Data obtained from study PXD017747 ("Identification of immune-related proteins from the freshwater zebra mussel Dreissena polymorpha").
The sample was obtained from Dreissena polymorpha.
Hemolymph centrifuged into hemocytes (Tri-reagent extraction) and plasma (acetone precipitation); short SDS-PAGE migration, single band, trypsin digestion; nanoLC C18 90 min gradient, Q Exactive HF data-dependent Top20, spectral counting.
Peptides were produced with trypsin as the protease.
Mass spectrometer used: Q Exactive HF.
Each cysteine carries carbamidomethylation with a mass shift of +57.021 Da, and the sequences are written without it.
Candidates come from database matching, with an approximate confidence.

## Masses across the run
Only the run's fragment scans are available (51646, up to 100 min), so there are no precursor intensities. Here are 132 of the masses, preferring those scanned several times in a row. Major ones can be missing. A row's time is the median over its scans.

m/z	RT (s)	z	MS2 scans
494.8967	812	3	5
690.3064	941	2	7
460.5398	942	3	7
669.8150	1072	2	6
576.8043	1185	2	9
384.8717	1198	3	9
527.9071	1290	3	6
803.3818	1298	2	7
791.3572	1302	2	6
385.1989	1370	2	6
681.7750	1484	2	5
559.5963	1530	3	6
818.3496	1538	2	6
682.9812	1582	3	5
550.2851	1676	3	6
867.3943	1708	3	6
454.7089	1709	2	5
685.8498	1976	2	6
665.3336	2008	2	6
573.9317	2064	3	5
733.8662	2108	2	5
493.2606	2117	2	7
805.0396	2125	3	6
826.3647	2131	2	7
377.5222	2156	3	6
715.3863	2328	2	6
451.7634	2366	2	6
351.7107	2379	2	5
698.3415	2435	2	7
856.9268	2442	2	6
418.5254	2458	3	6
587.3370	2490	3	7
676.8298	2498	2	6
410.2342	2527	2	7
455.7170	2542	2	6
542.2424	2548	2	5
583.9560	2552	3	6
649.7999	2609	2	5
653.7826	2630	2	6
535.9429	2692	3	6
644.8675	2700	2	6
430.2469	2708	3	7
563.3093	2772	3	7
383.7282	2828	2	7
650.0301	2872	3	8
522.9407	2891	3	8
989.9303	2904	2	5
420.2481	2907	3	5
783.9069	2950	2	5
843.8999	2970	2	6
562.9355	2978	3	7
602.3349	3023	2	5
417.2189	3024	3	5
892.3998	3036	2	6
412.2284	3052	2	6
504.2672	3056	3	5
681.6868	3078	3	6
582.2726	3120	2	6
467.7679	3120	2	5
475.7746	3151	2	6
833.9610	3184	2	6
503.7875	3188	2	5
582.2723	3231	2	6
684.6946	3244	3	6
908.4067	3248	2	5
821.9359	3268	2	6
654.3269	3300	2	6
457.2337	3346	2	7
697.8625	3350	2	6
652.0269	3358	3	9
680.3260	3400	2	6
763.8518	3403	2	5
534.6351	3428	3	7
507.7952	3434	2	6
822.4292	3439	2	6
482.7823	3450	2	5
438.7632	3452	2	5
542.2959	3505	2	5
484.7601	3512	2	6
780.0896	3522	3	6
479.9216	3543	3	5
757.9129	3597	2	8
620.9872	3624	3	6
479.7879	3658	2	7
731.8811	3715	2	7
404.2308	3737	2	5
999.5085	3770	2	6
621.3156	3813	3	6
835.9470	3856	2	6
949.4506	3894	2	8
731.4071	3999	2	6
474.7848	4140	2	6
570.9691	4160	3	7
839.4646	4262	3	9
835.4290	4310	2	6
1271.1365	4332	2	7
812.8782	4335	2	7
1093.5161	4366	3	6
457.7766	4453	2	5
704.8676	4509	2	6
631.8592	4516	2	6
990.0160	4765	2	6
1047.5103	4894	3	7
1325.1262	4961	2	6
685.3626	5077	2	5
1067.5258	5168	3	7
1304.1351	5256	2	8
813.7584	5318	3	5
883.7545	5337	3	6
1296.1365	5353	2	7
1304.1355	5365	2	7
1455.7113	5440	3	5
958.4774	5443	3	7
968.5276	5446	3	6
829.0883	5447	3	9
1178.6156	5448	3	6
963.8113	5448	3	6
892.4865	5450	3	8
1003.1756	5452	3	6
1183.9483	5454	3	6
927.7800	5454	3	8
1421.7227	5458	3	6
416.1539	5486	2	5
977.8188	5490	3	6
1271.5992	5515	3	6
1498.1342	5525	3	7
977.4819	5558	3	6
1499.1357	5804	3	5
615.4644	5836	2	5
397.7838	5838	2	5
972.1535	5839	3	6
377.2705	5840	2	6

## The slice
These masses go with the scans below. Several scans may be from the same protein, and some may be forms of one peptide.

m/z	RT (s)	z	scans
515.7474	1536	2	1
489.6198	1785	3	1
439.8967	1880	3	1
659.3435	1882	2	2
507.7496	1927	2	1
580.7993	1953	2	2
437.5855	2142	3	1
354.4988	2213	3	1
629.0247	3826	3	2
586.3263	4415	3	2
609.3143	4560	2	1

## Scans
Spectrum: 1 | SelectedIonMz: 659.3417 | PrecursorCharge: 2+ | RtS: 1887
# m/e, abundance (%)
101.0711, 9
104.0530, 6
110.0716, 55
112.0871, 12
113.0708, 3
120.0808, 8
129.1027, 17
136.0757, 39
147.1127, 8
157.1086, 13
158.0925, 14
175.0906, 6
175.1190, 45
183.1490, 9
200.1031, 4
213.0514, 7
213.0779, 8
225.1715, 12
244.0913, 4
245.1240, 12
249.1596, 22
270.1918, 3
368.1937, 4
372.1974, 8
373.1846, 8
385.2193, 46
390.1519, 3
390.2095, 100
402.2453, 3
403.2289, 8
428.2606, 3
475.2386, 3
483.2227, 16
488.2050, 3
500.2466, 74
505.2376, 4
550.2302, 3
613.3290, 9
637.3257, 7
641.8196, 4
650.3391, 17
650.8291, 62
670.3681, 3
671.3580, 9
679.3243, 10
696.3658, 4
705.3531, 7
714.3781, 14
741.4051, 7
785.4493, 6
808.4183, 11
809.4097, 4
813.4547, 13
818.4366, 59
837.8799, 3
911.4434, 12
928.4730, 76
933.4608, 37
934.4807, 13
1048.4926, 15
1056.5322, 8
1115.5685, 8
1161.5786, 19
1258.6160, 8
Putative peptide: RIN[Deamidated]DITVDQSR
Confidence: 99%
Fragment assignments:
m/z 101.07: Q immonium
m/z 112.09: R-NH3 immonium
m/z 157.11: y1-H2O
m/z 158.09: y1-NH3
m/z 175.12: y1
m/z 244.09: int DQ
m/z 245.12: y2-NH3
m/z 270.19: b2
m/z 368.19: b3-NH3
m/z 372.20: y3-H2O
m/z 373.18: y3-NH3
m/z 385.22: b3
m/z 390.21: y3
m/z 483.22: b4-NH3
m/z 488.21: y4-NH3
m/z 500.25: b4
m/z 505.24: y4
m/z 613.33: b5
m/z 650.34: prec-H2O++
m/z 650.83: prec-NH3++
m/z 696.37: b6-H2O
m/z 705.35: y6
m/z 714.38: b6
m/z 818.44: y7
m/z 911.44: b8-NH3
m/z 928.47: b8
m/z 933.46: y8
m/z 1048.49: y9
m/z 1056.53: b9
m/z 1161.58: y10

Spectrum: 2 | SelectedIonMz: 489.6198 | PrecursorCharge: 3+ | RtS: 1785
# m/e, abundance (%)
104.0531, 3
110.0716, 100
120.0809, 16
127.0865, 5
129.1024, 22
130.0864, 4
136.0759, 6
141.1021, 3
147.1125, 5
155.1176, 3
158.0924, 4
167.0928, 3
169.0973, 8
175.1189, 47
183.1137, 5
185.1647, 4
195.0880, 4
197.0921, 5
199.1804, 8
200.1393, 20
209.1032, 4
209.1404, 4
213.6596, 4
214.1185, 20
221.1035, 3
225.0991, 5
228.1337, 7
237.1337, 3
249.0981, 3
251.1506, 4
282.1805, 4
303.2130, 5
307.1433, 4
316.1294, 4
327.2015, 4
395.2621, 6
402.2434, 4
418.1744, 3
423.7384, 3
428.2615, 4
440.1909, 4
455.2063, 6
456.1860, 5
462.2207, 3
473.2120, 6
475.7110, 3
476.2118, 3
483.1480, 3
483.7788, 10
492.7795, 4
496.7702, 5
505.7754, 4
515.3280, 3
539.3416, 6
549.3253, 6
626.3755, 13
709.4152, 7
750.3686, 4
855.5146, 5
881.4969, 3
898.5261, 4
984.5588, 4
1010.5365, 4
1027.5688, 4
Putative peptide: no confident match

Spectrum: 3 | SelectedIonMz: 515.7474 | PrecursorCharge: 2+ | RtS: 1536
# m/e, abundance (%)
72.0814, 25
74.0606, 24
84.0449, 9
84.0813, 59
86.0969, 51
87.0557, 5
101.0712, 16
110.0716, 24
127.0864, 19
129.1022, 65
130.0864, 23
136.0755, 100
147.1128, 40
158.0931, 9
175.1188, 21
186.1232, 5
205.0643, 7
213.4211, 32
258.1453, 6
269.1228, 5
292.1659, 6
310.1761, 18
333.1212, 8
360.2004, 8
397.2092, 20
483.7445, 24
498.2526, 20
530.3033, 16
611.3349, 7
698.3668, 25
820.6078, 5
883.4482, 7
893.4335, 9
Putative peptide: M[Oxidation]GQSLTSYK
Confidence: 99%
Fragment assignments:
m/z 74.06: T immonium
m/z 84.04: Q-NH3 immonium
m/z 84.08: K-NH3 immonium
m/z 86.10: L/I immonium
m/z 101.07: Q immonium
m/z 129.10: y1-H2O
m/z 130.09: y1-NH3
m/z 136.08: Y immonium
m/z 147.11: y1
m/z 205.06: b2
m/z 269.12: b3-CH4SO
m/z 292.17: y2-H2O
m/z 310.18: y2
m/z 333.12: b3
m/z 397.21: y3
m/z 483.74: prec-CH4SO++
m/z 498.25: y4
m/z 611.33: y5
m/z 698.37: y6
m/z 883.45: y8

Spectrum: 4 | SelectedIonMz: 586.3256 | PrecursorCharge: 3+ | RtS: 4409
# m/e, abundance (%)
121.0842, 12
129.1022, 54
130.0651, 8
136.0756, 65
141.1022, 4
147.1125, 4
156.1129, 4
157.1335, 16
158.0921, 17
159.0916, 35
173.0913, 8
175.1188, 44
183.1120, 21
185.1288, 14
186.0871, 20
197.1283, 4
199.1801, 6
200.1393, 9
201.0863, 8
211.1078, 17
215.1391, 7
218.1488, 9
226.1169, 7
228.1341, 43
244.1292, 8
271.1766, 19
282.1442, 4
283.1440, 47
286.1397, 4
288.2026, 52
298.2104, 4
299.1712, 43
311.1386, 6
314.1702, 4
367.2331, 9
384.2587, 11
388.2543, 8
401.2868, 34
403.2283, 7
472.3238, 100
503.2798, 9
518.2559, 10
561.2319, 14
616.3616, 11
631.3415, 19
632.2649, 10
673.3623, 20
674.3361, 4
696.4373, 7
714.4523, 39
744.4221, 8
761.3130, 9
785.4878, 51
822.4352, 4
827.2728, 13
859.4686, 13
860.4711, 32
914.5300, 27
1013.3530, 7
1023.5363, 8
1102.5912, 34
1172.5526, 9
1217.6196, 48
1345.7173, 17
Putative peptide: INAIKDGMEAEIALLR
Confidence: 99%
Fragment assignments:
m/z 157.13: int AI-CO
m/z 158.09: y1-NH3
m/z 173.09: int EA-CO
m/z 175.12: y1
m/z 185.13: int AI
m/z 186.09: int NA
m/z 200.14: a2
m/z 201.09: int EA
m/z 211.11: b2-NH3
m/z 228.13: b2
m/z 244.13: int KD
m/z 271.18: a3
m/z 282.14: b3-NH3
m/z 288.20: y2
m/z 298.21: int IAL
m/z 299.17: b3
m/z 314.17: int AEI
m/z 384.26: y3-NH3
m/z 401.29: y3
m/z 472.32: y4
m/z 673.36: y12++
m/z 696.44: y6-H2O
m/z 714.45: y6
m/z 785.49: y7
m/z 822.44: y15++
m/z 914.53: y8
m/z 1102.59: y10
m/z 1172.55: b11
m/z 1217.62: y11
m/z 1345.72: y12
Likely also present: FYGWIDGIAK (2+, m/z 585.30): y1 147.11, y2 218.15, b2 311.14, y4 388.25, y5 503.28, y6 616.36, y8 859.47

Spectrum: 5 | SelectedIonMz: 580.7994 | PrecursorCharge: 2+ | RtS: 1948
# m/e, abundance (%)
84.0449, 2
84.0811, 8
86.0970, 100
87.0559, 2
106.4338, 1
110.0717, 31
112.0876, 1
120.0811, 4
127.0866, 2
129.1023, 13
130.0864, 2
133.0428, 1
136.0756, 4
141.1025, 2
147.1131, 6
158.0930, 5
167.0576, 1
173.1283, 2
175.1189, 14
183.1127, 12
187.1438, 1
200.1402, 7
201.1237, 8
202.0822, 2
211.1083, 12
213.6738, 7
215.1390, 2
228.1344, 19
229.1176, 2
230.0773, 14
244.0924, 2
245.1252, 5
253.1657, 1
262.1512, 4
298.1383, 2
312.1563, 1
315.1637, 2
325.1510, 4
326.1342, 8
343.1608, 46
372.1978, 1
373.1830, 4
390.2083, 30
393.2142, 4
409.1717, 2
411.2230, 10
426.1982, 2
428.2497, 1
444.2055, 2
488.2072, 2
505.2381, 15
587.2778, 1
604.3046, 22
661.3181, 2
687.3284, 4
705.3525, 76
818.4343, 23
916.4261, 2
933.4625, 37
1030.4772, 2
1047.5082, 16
Against scan 1, this peptide measures about 157.08 Da lighter. Shared peaks include scan 1's y1, y3, y4, y6, y7 and y8. Moved by the same mass: scan 1's b3 to 228.13 (b2 here), b4 to 343.16 (b3 here).
Putative peptide: INDITVDQSR
Confidence: 99%
Fragment assignments:
m/z 84.04: Q-NH3 immonium
m/z 86.10: L/I immonium
m/z 87.06: N immonium
m/z 112.09: R-NH3 immonium
m/z 158.09: y1-NH3
m/z 173.13: int TV-CO
m/z 175.12: y1
m/z 183.11: int TV-H2O
m/z 187.14: int IT-CO
m/z 200.14: a2
m/z 201.12: int TV
m/z 202.08: int ND-CO
m/z 211.11: b2-NH3
m/z 215.14: int IT
m/z 228.13: b2
m/z 229.12: int DI
m/z 230.08: int ND
m/z 244.09: int DQ
m/z 245.13: y2-NH3
m/z 262.15: y2
m/z 315.16: a3
m/z 325.15: b3-H2O
m/z 326.13: b3-NH3
m/z 343.16: b3
m/z 372.20: y3-H2O
m/z 373.18: y3-NH3
m/z 390.21: y3
m/z 444.21: int NDIT
m/z 488.21: y4-NH3
m/z 505.24: y4
m/z 587.28: y5-NH3
m/z 604.30: y5
m/z 705.35: y6
m/z 818.43: y7
m/z 933.46: y8
m/z 1030.48: y9-NH3
m/z 1047.51: y9

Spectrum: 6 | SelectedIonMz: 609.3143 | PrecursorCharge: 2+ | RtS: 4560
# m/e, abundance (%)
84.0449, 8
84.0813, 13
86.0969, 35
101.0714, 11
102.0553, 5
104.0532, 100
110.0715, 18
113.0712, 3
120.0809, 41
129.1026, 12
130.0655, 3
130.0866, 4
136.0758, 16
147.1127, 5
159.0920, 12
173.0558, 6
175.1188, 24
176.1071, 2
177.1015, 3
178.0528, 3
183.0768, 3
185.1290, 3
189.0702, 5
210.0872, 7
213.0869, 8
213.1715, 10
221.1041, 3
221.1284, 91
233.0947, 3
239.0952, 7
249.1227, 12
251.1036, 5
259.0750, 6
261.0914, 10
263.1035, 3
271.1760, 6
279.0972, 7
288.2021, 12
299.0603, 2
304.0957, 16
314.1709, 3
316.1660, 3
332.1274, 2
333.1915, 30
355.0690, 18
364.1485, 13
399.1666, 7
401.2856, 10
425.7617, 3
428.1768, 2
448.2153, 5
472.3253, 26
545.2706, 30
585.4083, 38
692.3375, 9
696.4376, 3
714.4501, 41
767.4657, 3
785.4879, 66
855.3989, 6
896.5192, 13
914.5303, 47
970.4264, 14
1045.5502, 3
Relative to scan 4, the neutral mass is about 539.34 Da lighter. Recurring here: scan 4's y1, y2, y3, y4, y6, y7 and y8.
Putative peptide: DGMEAEIALLR
Confidence: 99%
Fragment assignments:
m/z 84.04: E-H2O immonium
m/z 86.10: L/I immonium
m/z 102.06: E immonium
m/z 104.05: M immonium
m/z 173.06: b2
m/z 175.12: y1
m/z 185.13: int IA
m/z 189.07: int GM
m/z 233.09: int ME-CO
m/z 261.09: int ME
m/z 271.18: y2-NH3
m/z 288.20: y2
m/z 304.10: b3
m/z 314.17: int AEI
m/z 332.13: int MEA
m/z 401.29: y3
m/z 472.33: y4
m/z 585.41: y5
m/z 696.44: y6-H2O
m/z 714.45: y6
m/z 785.49: y7
m/z 896.52: y8-H2O
m/z 914.53: y8
Likely also present: TFDYFPDWK (2+, m/z 609.78): y1 147.11, b2 249.12, y2 333.19, b3 364.15, y3 448.22, y4 545.27, y5 692.34, y6 855.40, y7 970.43

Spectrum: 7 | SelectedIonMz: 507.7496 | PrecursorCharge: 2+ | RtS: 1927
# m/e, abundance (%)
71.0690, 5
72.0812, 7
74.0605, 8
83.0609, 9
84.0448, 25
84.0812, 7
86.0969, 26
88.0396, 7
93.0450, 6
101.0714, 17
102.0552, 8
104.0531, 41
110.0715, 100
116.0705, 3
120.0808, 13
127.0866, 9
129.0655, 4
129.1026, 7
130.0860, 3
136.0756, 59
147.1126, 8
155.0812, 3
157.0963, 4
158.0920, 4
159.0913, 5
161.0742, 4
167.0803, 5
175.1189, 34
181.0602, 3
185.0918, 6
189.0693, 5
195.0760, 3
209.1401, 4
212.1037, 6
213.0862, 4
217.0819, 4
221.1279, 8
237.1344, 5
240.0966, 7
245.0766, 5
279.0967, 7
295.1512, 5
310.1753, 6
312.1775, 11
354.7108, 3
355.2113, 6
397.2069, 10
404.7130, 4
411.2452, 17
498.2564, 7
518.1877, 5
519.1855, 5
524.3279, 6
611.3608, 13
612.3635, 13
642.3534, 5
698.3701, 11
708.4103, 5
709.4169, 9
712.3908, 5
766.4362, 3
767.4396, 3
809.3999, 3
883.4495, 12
Compared with scan 3, this peptide measures about 16.00 Da lighter. The peaks in common include scan 3's y1, y2, y3, y4, y6 and y8. Moved by the same mass: that scan's b2 to 189.07.
Putative peptide: MGQSLTSYK
Confidence: 99%
Fragment assignments:
m/z 74.06: T immonium
m/z 84.04: Q-NH3 immonium
m/z 84.08: K-NH3 immonium
m/z 86.10: L/I immonium
m/z 101.07: Q immonium
m/z 104.05: M immonium
m/z 129.10: y1-H2O
m/z 130.09: y1-NH3
m/z 136.08: Y immonium
m/z 147.11: y1
m/z 161.07: a2
m/z 189.07: b2
m/z 310.18: y2
m/z 397.21: y3
m/z 404.71: y7-H2O++
m/z 498.26: y4
m/z 698.37: y6
m/z 809.40: y7-NH3
m/z 883.45: y8
Likely also present: QEYDESGPSIVHR (3+, m/z 506.24): y1 175.12, y2 312.18, y3 411.25, y4 524.33, y5 611.36, y6 708.41

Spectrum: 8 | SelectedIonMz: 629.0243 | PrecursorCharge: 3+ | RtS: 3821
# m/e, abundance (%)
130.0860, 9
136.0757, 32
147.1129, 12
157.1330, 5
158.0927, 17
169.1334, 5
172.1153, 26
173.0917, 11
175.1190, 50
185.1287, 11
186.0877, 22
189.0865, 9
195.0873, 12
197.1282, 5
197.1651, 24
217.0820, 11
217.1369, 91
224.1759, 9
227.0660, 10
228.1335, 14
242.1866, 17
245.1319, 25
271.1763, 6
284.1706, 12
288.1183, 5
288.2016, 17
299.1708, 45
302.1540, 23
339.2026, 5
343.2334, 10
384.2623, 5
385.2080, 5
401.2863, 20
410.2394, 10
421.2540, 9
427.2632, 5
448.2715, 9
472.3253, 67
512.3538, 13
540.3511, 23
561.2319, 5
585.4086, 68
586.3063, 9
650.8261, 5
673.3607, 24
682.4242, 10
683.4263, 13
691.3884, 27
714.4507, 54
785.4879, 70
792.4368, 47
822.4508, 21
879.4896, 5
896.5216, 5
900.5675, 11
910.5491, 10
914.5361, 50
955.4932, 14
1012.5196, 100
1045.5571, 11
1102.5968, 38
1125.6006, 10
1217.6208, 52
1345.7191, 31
Relative to scan 4, the neutral mass is about 128.10 Da heavier. The peaks in common include scan 4's y6, y7, y8, y10, y11, y12, y12++ and y15++. Moved by the same mass: scan 4's b3 to 427.26 (b4 here).
Putative peptide: KINAIKDGMEAEIALLR
Confidence: 99%
Fragment assignments:
m/z 157.13: int AI-CO
m/z 158.09: y1-NH3
m/z 175.12: y1
m/z 185.13: int AI
m/z 186.09: int NA
m/z 224.18: b2-H2O
m/z 228.13: int IN
m/z 242.19: b2
m/z 271.18: y2-NH3
m/z 288.20: y2
m/z 299.17: int INA
m/z 339.20: b3-NH3
m/z 384.26: y3-NH3
m/z 385.21: int AEIA
m/z 401.29: y3
m/z 410.24: b4-NH3
m/z 427.26: b4
m/z 472.33: y4
m/z 512.35: a5
m/z 540.35: b5
m/z 585.41: y5
m/z 586.31: b11++
m/z 650.83: b12++
m/z 673.36: y12++
m/z 714.45: y6
m/z 785.49: y7
m/z 822.45: y15++
m/z 896.52: y8-H2O
m/z 914.54: y8
m/z 1045.56: y9
m/z 1102.60: y10
m/z 1217.62: y11
m/z 1345.72: y12

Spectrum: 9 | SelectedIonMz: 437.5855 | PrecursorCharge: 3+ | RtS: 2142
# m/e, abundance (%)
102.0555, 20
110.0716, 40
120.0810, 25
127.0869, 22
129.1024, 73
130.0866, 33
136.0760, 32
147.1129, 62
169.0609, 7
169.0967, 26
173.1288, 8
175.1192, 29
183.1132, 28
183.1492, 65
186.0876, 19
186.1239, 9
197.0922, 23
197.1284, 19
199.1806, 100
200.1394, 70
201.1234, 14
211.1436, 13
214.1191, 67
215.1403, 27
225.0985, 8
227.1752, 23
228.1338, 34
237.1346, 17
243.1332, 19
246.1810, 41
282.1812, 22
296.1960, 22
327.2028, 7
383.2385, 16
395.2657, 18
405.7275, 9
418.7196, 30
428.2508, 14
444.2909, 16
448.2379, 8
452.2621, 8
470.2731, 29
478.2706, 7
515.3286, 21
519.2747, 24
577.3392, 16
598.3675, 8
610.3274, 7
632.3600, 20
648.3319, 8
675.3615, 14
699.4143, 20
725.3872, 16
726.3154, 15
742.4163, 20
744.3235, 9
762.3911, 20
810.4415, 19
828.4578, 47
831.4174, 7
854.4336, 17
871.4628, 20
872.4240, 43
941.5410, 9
Putative peptide: not identified

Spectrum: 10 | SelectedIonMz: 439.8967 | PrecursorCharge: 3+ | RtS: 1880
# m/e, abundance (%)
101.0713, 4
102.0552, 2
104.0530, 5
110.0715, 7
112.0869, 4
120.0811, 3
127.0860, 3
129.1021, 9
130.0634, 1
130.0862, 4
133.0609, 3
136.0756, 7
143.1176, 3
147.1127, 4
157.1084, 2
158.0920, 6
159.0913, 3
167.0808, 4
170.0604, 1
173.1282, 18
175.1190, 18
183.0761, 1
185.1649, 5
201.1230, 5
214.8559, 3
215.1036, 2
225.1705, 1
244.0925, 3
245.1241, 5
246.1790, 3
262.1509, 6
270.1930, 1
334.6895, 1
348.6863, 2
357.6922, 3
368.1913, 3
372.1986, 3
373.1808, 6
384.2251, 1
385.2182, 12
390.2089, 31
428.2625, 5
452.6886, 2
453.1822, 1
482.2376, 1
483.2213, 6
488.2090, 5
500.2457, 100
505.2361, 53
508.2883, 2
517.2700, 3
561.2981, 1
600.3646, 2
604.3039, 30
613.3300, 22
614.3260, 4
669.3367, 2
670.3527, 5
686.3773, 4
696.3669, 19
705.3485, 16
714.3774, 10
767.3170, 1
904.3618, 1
The same neutral mass as scan 1, at another charge and at about the same time. Recurring here: scan 1's b3, b4, b5, b6, y1, y3, y4 and y6.
Putative peptide: RIN[Deamidated]DITVDQSR
Confidence: 99%
Fragment assignments:
m/z 101.07: Q immonium
m/z 112.09: R-NH3 immonium
m/z 127.09: b2-NH3++
m/z 157.11: y1-H2O
m/z 158.09: y1-NH3
m/z 173.13: int TV-CO
m/z 175.12: y1
m/z 201.12: int TV
m/z 215.10: int VD
m/z 244.09: int DQ
m/z 245.12: y2-NH3
m/z 262.15: y2
m/z 270.19: b2
m/z 348.69: b6-H2O++
m/z 357.69: b6++
m/z 368.19: b3-NH3
m/z 372.20: y3-H2O
m/z 373.18: y3-NH3
m/z 385.22: b3
m/z 390.21: y3
m/z 482.24: b4-H2O
m/z 483.22: b4-NH3
m/z 488.21: y4-NH3
m/z 500.25: b4
m/z 505.24: y4
m/z 604.30: y5
m/z 613.33: b5
m/z 686.38: a6
m/z 696.37: b6-H2O
m/z 705.35: y6
m/z 714.38: b6

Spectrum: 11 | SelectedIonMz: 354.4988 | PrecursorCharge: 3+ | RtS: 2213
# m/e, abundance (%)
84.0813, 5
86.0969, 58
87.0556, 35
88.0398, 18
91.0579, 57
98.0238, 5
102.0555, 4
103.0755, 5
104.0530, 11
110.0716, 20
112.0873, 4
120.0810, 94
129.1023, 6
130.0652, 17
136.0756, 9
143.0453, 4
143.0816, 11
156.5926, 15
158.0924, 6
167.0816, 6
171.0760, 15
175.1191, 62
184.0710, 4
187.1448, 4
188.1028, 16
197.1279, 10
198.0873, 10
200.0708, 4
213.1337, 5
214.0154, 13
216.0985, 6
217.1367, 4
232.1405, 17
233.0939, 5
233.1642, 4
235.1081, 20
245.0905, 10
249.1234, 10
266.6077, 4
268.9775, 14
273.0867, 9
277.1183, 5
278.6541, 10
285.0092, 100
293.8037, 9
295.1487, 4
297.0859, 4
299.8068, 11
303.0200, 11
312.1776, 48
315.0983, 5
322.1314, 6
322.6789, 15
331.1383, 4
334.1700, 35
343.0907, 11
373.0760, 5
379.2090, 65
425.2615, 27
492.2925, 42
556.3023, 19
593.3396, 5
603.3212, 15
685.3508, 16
Putative peptide: NDFEMIHR
Confidence: 98%
Fragment assignments:
m/z 86.10: L/I immonium
m/z 87.06: a1
m/z 88.04: D immonium
m/z 102.06: E immonium
m/z 104.05: M immonium
m/z 110.07: H immonium
m/z 112.09: R-NH3 immonium
m/z 120.08: F immonium
m/z 156.59: y2++
m/z 158.09: y1-NH3
m/z 175.12: y1
m/z 213.13: y3++
m/z 249.12: int FE-CO
m/z 277.12: int FE
m/z 278.65: y4++
m/z 295.15: y2-NH3
m/z 312.18: y2
m/z 334.17: y5-H2O++
m/z 425.26: y3
m/z 556.30: y4
m/z 685.35: y5

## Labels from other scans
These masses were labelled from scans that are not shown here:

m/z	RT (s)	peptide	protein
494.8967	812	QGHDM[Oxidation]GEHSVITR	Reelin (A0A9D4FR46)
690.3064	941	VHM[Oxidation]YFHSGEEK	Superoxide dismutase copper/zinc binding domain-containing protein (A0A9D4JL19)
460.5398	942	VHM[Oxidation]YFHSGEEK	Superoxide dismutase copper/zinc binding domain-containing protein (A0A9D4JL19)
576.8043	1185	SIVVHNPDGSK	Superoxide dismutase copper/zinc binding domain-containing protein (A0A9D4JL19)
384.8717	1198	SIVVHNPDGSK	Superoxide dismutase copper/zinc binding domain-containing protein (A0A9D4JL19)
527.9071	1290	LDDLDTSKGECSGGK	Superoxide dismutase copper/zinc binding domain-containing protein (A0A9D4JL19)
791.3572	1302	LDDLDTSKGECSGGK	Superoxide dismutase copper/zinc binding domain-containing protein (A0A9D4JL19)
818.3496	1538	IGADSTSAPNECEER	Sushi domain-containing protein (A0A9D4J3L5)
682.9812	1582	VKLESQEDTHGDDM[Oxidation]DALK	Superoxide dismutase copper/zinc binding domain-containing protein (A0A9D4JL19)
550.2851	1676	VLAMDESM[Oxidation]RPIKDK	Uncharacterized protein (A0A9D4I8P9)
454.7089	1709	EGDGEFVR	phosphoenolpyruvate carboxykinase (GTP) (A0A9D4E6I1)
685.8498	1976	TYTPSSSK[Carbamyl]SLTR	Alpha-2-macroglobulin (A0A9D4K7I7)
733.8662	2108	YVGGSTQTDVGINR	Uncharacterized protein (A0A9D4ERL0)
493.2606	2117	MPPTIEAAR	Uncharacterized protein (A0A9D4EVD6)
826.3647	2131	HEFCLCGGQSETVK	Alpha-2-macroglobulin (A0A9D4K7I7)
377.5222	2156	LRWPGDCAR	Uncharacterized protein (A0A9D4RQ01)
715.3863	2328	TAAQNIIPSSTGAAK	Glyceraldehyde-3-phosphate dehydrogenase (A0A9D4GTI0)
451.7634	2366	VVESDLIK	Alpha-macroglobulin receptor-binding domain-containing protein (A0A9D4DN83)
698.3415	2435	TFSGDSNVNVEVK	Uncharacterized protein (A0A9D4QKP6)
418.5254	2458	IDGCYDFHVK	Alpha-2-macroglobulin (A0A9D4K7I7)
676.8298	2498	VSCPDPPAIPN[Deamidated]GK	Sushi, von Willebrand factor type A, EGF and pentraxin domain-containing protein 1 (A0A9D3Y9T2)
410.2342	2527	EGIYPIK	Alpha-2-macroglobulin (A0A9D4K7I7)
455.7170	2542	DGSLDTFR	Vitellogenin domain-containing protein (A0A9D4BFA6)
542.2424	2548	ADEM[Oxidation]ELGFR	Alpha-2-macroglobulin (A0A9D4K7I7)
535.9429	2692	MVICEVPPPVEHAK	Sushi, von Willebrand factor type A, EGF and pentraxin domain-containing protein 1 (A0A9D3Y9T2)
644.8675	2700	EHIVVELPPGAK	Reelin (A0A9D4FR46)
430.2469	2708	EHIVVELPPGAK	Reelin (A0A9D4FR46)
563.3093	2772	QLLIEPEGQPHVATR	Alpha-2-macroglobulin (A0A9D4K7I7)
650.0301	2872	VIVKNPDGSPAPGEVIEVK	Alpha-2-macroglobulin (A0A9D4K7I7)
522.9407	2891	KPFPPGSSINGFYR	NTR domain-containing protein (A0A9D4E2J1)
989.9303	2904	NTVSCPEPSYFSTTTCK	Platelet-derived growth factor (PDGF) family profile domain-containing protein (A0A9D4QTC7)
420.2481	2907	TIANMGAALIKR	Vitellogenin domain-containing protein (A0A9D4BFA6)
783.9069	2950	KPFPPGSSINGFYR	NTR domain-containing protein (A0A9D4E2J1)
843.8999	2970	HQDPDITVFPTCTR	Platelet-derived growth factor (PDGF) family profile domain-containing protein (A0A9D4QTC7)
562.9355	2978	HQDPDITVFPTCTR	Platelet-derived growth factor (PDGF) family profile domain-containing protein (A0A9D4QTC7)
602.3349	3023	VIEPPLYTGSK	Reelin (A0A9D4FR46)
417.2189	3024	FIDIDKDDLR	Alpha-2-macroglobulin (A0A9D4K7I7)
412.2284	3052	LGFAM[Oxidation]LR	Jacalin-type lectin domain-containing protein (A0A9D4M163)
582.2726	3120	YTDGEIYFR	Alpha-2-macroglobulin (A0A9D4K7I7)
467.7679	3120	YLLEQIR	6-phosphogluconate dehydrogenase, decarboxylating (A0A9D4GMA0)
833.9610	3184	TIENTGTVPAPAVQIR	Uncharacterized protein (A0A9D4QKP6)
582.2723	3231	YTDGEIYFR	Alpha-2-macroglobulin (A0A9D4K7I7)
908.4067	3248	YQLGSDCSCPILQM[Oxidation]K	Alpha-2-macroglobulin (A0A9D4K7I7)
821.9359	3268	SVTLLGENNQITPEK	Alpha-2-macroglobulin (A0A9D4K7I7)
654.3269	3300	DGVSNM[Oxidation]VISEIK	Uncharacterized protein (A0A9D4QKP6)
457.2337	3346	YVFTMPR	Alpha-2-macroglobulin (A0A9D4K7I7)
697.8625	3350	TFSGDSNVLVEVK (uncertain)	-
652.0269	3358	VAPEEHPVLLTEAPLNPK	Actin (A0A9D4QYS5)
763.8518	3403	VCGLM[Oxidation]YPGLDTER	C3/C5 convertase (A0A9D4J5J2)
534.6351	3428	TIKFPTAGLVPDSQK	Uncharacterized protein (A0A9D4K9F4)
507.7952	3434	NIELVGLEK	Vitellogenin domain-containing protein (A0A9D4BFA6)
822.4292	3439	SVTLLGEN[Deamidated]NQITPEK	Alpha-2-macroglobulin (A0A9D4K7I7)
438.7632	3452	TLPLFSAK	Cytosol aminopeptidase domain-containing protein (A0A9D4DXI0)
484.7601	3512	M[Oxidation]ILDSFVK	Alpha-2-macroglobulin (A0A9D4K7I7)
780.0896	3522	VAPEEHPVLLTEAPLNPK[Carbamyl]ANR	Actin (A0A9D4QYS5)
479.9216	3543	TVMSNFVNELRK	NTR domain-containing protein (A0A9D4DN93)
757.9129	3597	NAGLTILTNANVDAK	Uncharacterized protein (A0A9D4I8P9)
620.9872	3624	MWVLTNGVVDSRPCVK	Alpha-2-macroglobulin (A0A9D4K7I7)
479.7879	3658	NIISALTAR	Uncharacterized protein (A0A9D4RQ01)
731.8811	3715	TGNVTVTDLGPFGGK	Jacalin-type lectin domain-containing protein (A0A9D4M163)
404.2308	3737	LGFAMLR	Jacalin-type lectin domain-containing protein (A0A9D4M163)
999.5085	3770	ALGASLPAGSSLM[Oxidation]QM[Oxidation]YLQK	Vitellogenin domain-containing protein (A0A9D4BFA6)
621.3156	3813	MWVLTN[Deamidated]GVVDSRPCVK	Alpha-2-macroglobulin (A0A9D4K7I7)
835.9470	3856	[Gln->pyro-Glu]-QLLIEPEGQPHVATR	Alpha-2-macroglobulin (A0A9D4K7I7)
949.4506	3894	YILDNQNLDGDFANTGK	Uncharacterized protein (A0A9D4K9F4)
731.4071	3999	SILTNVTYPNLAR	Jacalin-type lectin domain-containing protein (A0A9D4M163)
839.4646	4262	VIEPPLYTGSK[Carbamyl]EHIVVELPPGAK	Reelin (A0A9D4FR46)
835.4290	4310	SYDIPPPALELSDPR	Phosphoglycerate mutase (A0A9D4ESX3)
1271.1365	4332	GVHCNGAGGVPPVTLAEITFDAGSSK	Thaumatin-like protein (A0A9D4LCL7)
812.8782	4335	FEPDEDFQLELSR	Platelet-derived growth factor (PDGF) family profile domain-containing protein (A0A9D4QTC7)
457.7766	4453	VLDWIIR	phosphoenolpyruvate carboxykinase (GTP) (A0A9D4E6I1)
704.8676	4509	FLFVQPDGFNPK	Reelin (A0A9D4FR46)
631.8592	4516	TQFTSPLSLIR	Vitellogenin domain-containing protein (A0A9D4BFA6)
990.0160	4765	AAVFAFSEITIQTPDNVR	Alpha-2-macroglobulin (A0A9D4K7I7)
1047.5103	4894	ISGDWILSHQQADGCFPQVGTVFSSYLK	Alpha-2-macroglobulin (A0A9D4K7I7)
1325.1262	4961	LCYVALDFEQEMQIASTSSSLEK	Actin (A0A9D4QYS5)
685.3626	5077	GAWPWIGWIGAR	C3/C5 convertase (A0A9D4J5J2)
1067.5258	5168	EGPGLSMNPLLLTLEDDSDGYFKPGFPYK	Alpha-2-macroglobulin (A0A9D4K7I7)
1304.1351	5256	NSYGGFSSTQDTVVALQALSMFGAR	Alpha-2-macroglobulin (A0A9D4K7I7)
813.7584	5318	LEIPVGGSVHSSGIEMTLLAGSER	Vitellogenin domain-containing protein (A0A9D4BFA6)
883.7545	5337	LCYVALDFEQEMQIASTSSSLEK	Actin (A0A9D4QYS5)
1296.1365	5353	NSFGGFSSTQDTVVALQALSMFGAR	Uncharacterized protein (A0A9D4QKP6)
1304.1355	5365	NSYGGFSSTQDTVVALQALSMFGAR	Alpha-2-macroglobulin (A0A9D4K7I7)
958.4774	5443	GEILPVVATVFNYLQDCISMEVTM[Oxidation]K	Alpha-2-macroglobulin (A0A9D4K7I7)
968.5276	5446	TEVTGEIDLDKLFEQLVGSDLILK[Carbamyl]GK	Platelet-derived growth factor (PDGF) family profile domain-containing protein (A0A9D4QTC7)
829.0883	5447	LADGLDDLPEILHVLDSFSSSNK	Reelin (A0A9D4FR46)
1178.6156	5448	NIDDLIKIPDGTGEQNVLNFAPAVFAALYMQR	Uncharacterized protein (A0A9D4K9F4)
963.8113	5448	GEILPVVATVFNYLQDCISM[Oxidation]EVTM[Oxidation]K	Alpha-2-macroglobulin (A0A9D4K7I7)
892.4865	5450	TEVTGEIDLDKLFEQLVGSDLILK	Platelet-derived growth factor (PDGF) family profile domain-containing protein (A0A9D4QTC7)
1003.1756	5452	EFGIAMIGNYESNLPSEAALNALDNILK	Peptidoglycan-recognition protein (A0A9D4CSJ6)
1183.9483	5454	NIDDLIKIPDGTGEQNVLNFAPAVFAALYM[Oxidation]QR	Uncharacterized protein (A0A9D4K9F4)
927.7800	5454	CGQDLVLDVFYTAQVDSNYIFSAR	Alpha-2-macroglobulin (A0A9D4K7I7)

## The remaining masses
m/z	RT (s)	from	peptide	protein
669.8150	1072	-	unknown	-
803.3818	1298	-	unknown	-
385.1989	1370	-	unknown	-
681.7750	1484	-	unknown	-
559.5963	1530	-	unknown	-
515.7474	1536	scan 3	M[Oxidation]GQSLTSYK	C-type lectin domain-containing protein (A0A9D4R7X0)
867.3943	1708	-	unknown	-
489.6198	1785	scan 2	unknown	-
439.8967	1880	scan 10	RIN[Deamidated]DITVDQSR	C-type lectin domain-containing protein (A0A9D4R7X0)
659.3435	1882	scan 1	RIN[Deamidated]DITVDQSR	C-type lectin domain-containing protein (A0A9D4R7X0)
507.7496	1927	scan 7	MGQSLTSYK	C-type lectin domain-containing protein (A0A9D4R7X0)
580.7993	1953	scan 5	INDITVDQSR	C-type lectin domain-containing protein (A0A9D4R7X0)
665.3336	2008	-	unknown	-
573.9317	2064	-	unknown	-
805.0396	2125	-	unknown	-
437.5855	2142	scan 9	unknown	-
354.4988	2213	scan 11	NDFEMIHR	C-type lectin domain-containing protein (A0A9D4R7X0)
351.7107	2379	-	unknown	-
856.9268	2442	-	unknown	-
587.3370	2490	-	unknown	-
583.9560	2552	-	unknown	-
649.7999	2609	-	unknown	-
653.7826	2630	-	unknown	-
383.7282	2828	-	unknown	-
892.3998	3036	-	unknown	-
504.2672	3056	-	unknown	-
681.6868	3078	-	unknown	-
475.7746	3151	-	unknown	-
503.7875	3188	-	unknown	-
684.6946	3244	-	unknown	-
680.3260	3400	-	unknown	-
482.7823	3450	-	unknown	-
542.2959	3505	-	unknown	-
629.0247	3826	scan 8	KINAIKDGMEAEIALLR	C-type lectin domain-containing protein (A0A9D4R7X0)
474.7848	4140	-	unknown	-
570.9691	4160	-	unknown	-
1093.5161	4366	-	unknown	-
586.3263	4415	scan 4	INAIKDGMEAEIALLR	C-type lectin domain-containing protein (A0A9D4R7X0)
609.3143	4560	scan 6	DGMEAEIALLR	C-type lectin domain-containing protein (A0A9D4R7X0)
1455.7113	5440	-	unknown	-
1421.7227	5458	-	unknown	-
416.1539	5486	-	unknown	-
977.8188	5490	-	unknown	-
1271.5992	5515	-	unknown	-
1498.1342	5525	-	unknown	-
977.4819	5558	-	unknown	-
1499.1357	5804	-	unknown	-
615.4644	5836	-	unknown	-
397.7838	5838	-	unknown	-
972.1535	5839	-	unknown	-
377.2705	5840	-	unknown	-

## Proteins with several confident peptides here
- Scans 1, 3, 4, 5, 6, 7, 8, 10 and 11: 7 peptides of C-type lectin domain-containing protein (DPMN_100969, A0A9D4R7X0). These scans cover residues 29-45, 108-115, 127-135 and 147-157 of its 525 residues.